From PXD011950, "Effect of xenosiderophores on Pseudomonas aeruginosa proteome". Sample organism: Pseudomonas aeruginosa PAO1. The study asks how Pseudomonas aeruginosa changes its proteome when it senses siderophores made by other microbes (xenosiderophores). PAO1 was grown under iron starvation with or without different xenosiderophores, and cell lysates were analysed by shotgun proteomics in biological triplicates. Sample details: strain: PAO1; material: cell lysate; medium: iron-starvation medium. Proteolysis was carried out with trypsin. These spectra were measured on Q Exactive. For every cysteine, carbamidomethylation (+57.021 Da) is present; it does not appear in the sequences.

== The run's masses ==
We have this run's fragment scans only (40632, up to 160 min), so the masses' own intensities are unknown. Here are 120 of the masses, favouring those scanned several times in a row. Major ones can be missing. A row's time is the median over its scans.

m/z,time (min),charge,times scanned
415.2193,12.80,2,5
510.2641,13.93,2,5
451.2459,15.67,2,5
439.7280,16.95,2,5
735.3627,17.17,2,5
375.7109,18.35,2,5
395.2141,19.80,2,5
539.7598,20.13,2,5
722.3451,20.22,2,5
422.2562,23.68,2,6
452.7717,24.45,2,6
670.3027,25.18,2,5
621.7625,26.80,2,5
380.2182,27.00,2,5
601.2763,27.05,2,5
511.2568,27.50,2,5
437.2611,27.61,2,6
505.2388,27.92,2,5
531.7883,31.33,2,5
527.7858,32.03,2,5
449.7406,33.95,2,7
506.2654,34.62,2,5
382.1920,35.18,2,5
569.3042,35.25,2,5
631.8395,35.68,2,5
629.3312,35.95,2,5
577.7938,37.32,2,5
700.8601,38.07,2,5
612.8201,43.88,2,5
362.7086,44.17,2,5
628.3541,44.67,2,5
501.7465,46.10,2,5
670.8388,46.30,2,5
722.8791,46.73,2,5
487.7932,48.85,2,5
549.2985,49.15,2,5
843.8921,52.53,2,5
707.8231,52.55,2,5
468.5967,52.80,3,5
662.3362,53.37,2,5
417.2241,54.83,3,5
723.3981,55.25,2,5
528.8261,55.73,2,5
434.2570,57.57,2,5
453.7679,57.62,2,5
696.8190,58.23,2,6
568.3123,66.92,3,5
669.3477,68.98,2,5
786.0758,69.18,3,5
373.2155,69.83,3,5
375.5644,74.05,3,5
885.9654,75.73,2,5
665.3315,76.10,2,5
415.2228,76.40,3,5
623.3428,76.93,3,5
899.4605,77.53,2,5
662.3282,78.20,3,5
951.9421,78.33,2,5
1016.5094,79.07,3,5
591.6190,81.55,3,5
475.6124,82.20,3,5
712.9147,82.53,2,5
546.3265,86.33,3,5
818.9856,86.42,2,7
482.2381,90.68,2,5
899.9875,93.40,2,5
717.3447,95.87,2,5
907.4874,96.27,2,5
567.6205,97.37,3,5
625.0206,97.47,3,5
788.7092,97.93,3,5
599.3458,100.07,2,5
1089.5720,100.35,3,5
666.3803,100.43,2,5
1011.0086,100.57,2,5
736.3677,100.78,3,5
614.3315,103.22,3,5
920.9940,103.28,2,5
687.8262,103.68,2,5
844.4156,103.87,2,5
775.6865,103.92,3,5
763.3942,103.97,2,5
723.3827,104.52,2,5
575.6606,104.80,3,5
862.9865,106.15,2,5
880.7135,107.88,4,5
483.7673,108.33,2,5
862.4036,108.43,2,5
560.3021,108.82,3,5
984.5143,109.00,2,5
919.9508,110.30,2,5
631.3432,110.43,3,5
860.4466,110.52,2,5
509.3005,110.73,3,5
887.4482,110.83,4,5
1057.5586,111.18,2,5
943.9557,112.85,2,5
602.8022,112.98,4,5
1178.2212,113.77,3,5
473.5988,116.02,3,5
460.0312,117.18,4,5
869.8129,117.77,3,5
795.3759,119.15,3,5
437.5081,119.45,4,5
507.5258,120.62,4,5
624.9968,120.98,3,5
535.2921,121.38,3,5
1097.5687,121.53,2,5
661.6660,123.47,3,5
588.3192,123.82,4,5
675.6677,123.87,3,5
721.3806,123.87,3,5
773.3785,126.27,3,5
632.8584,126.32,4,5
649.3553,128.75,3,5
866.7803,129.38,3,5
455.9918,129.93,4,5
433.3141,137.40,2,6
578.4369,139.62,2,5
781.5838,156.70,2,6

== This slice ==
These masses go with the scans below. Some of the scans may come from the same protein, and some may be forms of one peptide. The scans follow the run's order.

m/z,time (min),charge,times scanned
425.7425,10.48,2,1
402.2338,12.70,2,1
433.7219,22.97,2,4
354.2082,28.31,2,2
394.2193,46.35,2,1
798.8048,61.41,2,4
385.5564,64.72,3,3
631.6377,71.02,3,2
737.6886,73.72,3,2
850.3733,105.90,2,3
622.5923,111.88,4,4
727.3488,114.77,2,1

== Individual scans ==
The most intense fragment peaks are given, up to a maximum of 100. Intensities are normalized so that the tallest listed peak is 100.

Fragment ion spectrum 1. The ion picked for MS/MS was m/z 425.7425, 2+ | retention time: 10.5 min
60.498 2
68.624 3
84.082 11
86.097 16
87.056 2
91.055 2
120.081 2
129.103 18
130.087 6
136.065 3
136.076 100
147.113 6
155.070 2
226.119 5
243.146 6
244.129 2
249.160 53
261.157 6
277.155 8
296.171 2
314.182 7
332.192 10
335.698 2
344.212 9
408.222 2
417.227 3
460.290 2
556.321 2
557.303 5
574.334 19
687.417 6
Peak annotations: 147.113 = y1, 261.157 = y2, 332.192 = y3, 460.290 = y4, 574.334 = y5, 687.417 = y6, 344.212 = y6^2+, 277.155 = b2, 129.103 = y1-H2O, 130.087 = y1-NH3, 243.146 = y2-H2O, 244.129 = y2-NH3, 314.182 = y3-H2O, 557.303 = y5-NH3, 335.698 = y6-NH3^2+, 249.160 = a2, 417.227 = precursor-NH3^2+, 84.082 = Imm-K-NH3, 86.097 = Imm-L/I, 87.056 = Imm-N, 136.076 = Imm-Y
Best hit: YLNKANK (99%)

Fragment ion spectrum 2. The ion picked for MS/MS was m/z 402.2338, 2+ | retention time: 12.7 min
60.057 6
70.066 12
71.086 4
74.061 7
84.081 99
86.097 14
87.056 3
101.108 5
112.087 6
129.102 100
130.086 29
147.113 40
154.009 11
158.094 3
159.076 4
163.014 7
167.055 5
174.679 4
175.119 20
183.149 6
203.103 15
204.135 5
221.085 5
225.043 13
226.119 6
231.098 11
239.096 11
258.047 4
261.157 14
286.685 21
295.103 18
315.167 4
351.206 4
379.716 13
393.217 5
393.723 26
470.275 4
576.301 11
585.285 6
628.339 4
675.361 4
Peak annotations: 147.113 = y1, 261.157 = y2, 576.301 = y5, 675.361 = y6, 129.102 = y1-H2O, 130.086 = y1-NH3, 101.108 = a1, 393.723 = precursor-NH3^2+, 315.167 = int SLN, 84.081 = Imm-K-NH3, 86.097 = Imm-L/I, 87.056 = Imm-N
Best hit: KVDSLNK (98%)

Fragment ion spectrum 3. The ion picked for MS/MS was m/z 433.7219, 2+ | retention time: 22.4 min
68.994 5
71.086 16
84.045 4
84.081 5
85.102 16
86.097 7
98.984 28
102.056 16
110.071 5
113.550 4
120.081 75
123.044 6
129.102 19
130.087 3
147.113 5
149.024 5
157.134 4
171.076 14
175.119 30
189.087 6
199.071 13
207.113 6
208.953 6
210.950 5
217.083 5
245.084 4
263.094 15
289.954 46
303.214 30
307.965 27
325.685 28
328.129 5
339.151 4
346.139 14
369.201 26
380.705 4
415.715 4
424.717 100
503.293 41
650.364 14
Peak annotations: 175.119 = y1, 303.214 = y2, 503.293 = y4, 650.364 = y5, 325.685 = y5^2+, 369.201 = y6^2+, 217.083 = b2, 199.071 = b2-H2O, 346.139 = b3-H2O, 102.056 = a1, 189.087 = a2, 424.717 = precursor-H2O^2+, 84.045 = Imm-E-H2O, 84.081 = Imm-K-NH3, 120.081 = Imm-F
Best hit: ESFAEKR (85%) / none of these (15%)

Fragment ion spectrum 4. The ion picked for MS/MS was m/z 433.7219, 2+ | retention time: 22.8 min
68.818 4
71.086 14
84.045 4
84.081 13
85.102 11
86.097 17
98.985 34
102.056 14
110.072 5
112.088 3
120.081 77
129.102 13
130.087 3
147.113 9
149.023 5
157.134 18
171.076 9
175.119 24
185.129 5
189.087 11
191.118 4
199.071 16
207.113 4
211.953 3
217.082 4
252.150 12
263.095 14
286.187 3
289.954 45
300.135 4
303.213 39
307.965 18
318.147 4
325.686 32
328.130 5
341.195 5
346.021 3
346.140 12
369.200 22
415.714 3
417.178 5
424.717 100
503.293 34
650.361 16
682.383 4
The same precursor as scan 3 and at about the same time. Recurring here: that scan's b2, y1, y2, y4, y5, y5^2+ and y6^2+.
Peak annotations: 175.119 = y1, 303.213 = y2, 503.293 = y4, 252.150 = y4^2+, 650.361 = y5, 325.686 = y5^2+, 369.200 = y6^2+, 217.082 = b2, 286.187 = y2-NH3, 199.071 = b2-H2O, 346.140 = b3-H2O, 417.178 = b4-H2O, 102.056 = a1, 189.087 = a2, 424.717 = precursor-H2O^2+, 84.045 = Imm-E-H2O, 84.081 = Imm-K-NH3, 112.088 = Imm-R-NH3, 120.081 = Imm-F
Best hit: ESFAEKR (80%) / none of these (20%)

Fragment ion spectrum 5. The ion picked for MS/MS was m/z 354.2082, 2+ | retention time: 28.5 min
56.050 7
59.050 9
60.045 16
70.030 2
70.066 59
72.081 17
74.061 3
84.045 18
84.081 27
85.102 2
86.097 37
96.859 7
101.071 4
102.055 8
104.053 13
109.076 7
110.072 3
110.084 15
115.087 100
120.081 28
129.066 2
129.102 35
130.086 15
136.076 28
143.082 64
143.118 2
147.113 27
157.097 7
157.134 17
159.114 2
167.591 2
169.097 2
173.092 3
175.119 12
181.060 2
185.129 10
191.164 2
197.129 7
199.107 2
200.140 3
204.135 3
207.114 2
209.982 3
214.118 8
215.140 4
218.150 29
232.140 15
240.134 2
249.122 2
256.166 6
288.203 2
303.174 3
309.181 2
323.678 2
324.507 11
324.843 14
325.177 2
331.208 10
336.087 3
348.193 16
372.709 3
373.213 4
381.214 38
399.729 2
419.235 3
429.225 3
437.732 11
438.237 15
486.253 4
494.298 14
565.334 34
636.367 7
Peak annotations: 147.113 = y1, 218.150 = y2, 381.214 = y3, 494.298 = y4, 565.334 = y5, 636.367 = y6, 143.082 = b2, 214.118 = b3, 129.102 = y1-H2O, 130.086 = y1-NH3, 200.140 = y2-H2O, 115.087 = a2, 157.134 = int AI-CO, 185.129 = int AI, 256.166 = int AAI, 348.193 = int AIY, 84.081 = Imm-K-NH3, 86.097 = Imm-L/I, 136.076 = Imm-Y
Best hit: AAAIYAK (99%)

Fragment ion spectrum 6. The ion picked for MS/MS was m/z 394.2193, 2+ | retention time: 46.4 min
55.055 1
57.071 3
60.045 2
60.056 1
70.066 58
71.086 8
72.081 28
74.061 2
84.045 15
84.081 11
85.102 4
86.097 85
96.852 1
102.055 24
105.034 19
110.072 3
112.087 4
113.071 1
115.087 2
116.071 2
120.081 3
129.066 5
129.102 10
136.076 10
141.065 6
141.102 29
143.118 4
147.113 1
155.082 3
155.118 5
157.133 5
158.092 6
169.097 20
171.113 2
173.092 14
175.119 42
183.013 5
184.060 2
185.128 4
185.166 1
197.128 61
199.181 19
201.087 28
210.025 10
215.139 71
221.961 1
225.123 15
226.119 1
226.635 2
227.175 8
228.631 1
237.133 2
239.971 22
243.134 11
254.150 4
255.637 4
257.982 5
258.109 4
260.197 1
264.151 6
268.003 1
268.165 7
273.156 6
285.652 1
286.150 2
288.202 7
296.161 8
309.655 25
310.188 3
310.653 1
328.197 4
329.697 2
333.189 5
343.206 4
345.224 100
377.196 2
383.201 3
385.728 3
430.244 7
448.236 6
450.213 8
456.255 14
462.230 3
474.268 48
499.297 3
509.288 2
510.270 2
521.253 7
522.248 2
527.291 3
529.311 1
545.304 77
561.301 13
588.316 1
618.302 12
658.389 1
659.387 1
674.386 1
Peak annotations: 175.119 = y1, 288.202 = y2, 345.224 = y3, 474.268 = y4, 545.304 = y5, 273.156 = y5^2+, 658.389 = y6, 329.697 = y6^2+, 243.134 = b2, 158.092 = y1-NH3, 328.197 = y3-NH3, 456.255 = y4-H2O, 228.631 = y4-H2O^2+, 527.291 = y5-H2O, 264.151 = y5-H2O^2+, 225.123 = b2-H2O, 296.161 = b3-H2O, 102.055 = a1, 215.139 = a2, 143.118 = int GI-CO, 157.133 = int LA-CO, 171.113 = int GI, 173.092 = int AE-CO, 185.128 = int LA, 201.087 = int AE, 258.109 = int AEG, 84.045 = Imm-E-H2O, 86.097 = Imm-L/I, 112.087 = Imm-R-NH3
Best hit: ELAEGIR (99%)

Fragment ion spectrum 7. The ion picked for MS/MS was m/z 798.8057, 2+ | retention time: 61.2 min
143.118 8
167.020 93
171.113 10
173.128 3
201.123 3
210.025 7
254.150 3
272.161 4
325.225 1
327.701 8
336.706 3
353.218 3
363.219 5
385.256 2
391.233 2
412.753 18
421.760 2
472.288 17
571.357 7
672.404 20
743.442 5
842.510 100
Peak annotations: none
Best hit: no confident match

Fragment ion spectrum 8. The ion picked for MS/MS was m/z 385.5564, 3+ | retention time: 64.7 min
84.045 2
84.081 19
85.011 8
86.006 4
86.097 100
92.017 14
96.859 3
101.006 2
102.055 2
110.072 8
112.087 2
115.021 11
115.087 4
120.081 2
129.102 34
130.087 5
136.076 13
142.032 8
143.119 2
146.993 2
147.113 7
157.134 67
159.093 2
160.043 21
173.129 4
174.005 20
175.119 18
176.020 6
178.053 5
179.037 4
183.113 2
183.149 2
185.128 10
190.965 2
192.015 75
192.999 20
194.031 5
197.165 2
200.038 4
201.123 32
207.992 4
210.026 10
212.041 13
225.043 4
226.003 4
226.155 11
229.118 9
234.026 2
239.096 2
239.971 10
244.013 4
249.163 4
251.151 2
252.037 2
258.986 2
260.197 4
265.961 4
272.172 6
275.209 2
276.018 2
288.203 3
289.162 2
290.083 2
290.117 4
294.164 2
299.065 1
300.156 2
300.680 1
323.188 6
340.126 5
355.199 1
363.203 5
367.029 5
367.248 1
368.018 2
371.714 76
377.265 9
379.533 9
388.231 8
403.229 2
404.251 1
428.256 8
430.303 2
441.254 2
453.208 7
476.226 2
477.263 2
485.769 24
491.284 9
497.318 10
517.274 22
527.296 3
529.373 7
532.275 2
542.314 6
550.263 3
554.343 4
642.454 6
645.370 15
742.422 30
Peak annotations: 175.119 = y1, 289.162 = y2, 388.231 = y3, 517.274 = y4, 645.370 = y5, 323.188 = y5^2+, 742.422 = y6, 371.714 = y6^2+, 428.256 = y7^2+, 485.769 = y8^2+, 542.314 = y9^2+, 185.128 = b2, 300.156 = b3, 363.203 = y6-NH3^2+, 157.134 = a2, 201.123 = int ID-CO, 226.155 = int PK, 229.118 = int ID, 355.199 = int PKE, 84.045 = Imm-E-H2O, 84.081 = Imm-K-NH3, 86.097 = Imm-L/I, 102.055 = Imm-E, 112.087 = Imm-R-NH3
Best hit: AIDLPKEVNR (99%)

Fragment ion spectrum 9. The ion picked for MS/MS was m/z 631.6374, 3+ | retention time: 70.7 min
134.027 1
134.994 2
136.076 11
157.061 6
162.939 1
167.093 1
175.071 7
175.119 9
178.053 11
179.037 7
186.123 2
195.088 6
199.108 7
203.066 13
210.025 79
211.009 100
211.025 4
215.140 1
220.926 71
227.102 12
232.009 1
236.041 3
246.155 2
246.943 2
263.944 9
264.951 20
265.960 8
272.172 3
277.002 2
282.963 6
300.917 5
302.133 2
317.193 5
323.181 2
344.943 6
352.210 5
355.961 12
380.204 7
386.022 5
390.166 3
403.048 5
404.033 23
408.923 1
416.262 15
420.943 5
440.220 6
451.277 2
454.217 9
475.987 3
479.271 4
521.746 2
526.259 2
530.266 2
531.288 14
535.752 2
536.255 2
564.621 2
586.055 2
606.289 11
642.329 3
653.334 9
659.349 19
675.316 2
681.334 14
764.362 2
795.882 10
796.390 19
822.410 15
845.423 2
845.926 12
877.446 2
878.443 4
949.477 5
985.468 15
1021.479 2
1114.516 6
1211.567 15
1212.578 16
Peak annotations: none
Best hit: no confident match
Part of the spectrum fits: SDVGKGHPEYYQDVAAR (3+, m/z 631.30): 175.119 = y1, 203.066 = b2, 246.155 = y2, 302.133 = b3, 317.193 = y3, 416.262 = y4, 531.288 = y5, 659.349 = y6, 681.334 = b7, 822.410 = y7, 985.468 = y8, 1114.516 = y9, 1211.567 = y10

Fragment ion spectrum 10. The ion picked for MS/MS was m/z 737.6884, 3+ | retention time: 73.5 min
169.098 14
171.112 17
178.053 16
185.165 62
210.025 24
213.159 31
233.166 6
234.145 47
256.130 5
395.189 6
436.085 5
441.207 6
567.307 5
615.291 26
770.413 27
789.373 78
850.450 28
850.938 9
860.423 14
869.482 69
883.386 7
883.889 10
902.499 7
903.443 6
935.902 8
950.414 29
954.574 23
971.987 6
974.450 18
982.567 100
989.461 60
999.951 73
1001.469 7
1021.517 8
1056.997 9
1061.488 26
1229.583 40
Peak annotations: 234.145 = y2, 950.414 = y17^2+, 999.951 = y18^2+, 213.159 = b2, 902.499 = b8, 903.443 = b16^2+, 989.461 = b18^2+, 185.165 = a2
Best hit: VIVAEAYRESEETRGDGDSK (90%)
Probably mixed in: GSQVRLEVIPASNAPNDQTSK (3+, m/z 737.72): 770.413 = b7, 789.373 = y7, 869.482 = b8, 974.450 = y9, 982.567 = b9, 1061.488 = y10

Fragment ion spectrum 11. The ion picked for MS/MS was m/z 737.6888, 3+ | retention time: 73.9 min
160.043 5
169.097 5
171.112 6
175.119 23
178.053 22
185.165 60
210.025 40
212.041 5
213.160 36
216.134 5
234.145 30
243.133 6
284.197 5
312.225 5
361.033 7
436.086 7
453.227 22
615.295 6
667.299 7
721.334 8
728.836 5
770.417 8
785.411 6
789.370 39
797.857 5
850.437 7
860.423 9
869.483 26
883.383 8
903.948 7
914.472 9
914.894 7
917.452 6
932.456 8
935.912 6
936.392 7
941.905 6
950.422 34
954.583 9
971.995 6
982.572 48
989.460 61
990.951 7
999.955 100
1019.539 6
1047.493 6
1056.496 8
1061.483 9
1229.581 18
The same precursor as scan 10 and at about the same time. Recurring here: that scan's b2, b18^2+, y2, y17^2+ and y18^2+.
Peak annotations: 234.145 = y2, 914.894 = y16^2+, 950.422 = y17^2+, 999.955 = y18^2+, 1056.496 = y19^2+, 213.160 = b2, 312.225 = b3, 989.460 = b18^2+, 216.134 = y2-H2O, 941.905 = y17-NH3^2+, 990.951 = y18-H2O^2+, 1047.493 = y19-H2O^2+, 185.165 = a2, 171.112 = int VA, 284.197 = int IVA
Best hit: VIVAEAYRESEETRGDGDSK (90%)
Probably mixed in: GSQVRLEVIPASNAPNDQTSK (3+, m/z 737.72): 770.417 = b7, 789.370 = y7, 869.483 = b8, 982.572 = b9, 1061.483 = y10, 1229.581 = y12

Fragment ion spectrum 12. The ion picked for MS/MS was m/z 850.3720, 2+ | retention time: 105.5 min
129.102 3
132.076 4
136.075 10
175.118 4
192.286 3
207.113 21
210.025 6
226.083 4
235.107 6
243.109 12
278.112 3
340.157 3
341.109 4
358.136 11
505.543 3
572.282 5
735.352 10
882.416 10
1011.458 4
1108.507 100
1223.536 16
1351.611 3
Peak annotations: 175.118 = y1, 572.282 = y4, 735.352 = y5, 882.416 = y6, 1011.458 = y7, 1108.507 = y8, 1223.536 = y9, 1351.611 = y10, 235.107 = b2, 207.113 = a2, 243.109 = int NQ, 278.112 = int YN, 358.136 = int NQD, 136.075 = Imm-Y
Best hit: AYNQDPEFYSFYR (99%)

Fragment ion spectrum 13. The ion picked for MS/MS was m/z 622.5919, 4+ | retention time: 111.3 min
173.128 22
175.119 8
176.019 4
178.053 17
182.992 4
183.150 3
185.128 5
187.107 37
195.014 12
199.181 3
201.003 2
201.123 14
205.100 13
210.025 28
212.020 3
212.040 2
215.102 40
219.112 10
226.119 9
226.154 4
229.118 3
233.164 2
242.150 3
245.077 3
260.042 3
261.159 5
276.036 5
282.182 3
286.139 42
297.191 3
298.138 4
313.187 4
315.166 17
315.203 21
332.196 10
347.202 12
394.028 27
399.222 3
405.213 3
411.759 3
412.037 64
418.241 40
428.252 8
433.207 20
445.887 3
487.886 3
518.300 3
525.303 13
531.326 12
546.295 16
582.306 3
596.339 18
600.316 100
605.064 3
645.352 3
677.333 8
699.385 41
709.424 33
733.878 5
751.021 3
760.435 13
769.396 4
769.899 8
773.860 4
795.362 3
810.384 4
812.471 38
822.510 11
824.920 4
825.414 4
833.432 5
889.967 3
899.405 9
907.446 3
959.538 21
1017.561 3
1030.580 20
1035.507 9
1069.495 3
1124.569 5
Peak annotations: 315.166 = y3, 899.405 = y8, 677.333 = y13^2+, 733.878 = y14^2+, 769.396 = y15^2+, 833.432 = y16^2+, 889.967 = y17^2+, 185.128 = b2, 428.252 = b4, 525.303 = b5, 596.339 = b6, 709.424 = b7, 822.510 = b8, 411.759 = b8^2+, 298.138 = y3-NH3, 824.920 = y16-NH3^2+, 825.414 = y16-NH3^2+ 13C
Best hit: AIKDPALLQALASAPKPKDDEPQA (98%)

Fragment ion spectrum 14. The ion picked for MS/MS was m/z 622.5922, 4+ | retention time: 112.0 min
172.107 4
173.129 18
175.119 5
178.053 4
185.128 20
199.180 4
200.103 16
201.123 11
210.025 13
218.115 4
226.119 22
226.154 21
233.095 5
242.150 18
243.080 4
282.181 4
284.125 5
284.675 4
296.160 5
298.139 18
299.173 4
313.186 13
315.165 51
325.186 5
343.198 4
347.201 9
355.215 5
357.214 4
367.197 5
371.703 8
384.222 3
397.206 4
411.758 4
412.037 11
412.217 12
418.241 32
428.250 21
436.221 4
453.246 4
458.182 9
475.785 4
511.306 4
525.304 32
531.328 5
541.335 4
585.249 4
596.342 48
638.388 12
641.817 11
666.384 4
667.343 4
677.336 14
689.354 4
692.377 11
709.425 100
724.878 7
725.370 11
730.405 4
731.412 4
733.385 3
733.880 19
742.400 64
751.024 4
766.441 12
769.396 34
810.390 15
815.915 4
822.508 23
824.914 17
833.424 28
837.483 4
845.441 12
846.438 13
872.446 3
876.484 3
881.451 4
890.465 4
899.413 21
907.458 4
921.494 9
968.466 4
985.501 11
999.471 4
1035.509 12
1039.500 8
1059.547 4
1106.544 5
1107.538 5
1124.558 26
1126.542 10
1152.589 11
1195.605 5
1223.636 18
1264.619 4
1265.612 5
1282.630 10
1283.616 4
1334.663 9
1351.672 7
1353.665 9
Same precursor as scan 13. Shared peaks include that scan's b8, b8^2+, y3, y8, y13^2+, y14^2+, y15^2+ and y16^2+.
Peak annotations: 218.115 = y2, 315.165 = y3, 899.413 = y8, 1124.558 = y10, 1195.605 = y11, 1282.630 = y12, 641.817 = y12^2+, 1353.665 = y13, 677.336 = y13^2+, 733.880 = y14^2+, 769.396 = y15^2+, 833.424 = y16^2+, 185.128 = b2, 428.250 = b4, 525.304 = b5, 596.342 = b6, 709.425 = b7, 355.215 = b7^2+, 822.508 = b8, 411.758 = b8^2+, 475.785 = b9^2+, 511.306 = b10^2+, 200.103 = y2-H2O, 298.139 = y3-NH3, 1106.544 = y10-H2O, 1107.538 = y10-NH3, 1264.619 = y12-H2O, 1265.612 = y12-NH3, 724.878 = y14-H2O^2+, 725.370 = y14-NH3^2+, 824.914 = y16-NH3^2+, 881.451 = y17-NH3^2+, 226.119 = int PQ, 226.154 = int PK, 242.150 = int LQ, 282.181 = int PAL, 284.125 = int DPA, 313.186 = int LQA, 343.198 = int ALAS, 357.214 = int IKD, 384.222 = int QALA, 397.206 = int DPAL, 412.217 = int KDPA, 585.249 = int PKDDE
Best hit: AIKDPALLQALASAPKPKDDEPQA (99%)

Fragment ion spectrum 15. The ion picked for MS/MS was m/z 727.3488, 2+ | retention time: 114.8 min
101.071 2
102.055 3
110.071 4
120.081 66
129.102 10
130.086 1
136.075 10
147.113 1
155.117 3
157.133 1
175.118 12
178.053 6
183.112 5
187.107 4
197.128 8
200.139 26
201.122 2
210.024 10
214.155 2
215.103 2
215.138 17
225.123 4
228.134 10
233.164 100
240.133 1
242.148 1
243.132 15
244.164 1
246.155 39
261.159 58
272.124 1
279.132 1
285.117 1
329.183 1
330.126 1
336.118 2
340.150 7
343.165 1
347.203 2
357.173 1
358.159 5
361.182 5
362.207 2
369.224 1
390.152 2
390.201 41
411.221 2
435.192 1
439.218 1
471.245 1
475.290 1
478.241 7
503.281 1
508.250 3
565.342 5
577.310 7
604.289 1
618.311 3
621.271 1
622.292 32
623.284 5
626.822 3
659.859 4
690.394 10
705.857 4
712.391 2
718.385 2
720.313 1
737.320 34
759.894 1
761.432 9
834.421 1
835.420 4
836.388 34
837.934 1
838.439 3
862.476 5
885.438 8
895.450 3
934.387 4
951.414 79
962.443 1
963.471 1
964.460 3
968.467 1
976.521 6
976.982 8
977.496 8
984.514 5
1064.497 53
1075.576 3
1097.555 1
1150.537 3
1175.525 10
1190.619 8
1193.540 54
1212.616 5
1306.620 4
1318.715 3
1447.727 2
Peak annotations: 175.118 = y1, 246.155 = y2, 361.182 = y3, 508.250 = y4, 622.292 = y5, 737.320 = y6, 836.388 = y7, 951.414 = y8, 1064.497 = y9, 1193.540 = y10, 1306.620 = y11, 261.159 = b2, 390.201 = b3, 503.281 = b4, 618.311 = b5, 934.387 = y8-NH3, 1175.525 = y10-H2O, 233.164 = a2, 362.207 = a3, 475.290 = a4, 187.107 = int DV-CO, 215.103 = int DV, 215.138 = int LE-CO, 225.123 = int LE-H2O, 243.132 = int LE, 330.126 = int DVD, 340.150 = int EID-H2O, 358.159 = int EID, 471.245 = int LEID, 102.055 = Imm-E, 120.081 = Imm-F
Best hit: FLEIDVDNFDAR (99%)
Probably mixed in: NLYDGVAEKDVNTALVMTAR (3+, m/z 727.37): 228.134 = b2, 347.203 = y3, 478.241 = y4, 577.310 = y5, 690.394 = y6, 761.432 = y7, 862.476 = y8, 976.521 = y9, 1190.619 = y11, 1318.715 = y12

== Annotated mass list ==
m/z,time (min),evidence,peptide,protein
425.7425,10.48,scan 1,YLNKANK,hflC
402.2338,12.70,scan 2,KVDSLNK,tssB1
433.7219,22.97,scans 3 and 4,ESFAEKR,hflC
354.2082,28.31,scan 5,AAAIYAK,hflC
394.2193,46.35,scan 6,ELAEGIR,hflC
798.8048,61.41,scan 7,unknown,-
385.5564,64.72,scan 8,AIDLPKEVNR,hflC
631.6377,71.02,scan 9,unknown,-
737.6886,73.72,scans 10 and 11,VIVAEAYRESEETRGDGDSK,hflC
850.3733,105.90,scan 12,AYNQDPEFYSFYR,hflC
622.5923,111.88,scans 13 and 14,AIKDPALLQALASAPKPKDDEPQA,tssB1
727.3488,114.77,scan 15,FLEIDVDNFDAR,tssB1

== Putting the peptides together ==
- Scans 1, 3, 5, 6, 8, 10, 11 and 12: 7 peptides of Protein HflC (hflC, Q9HUM3). These scans cover residues 170-179, 202-208, 217-256, 263-269 and 283-289 of its 289 residues. Scan 4 may belong here too.
- Scans 2, 13, 14 and 15: 3 peptides of Type VI secretion system sheath protein TssB1 (tssB1, Q9I749). These scans cover residues 62-73, 115-121 and 149-172 of its 172 residues.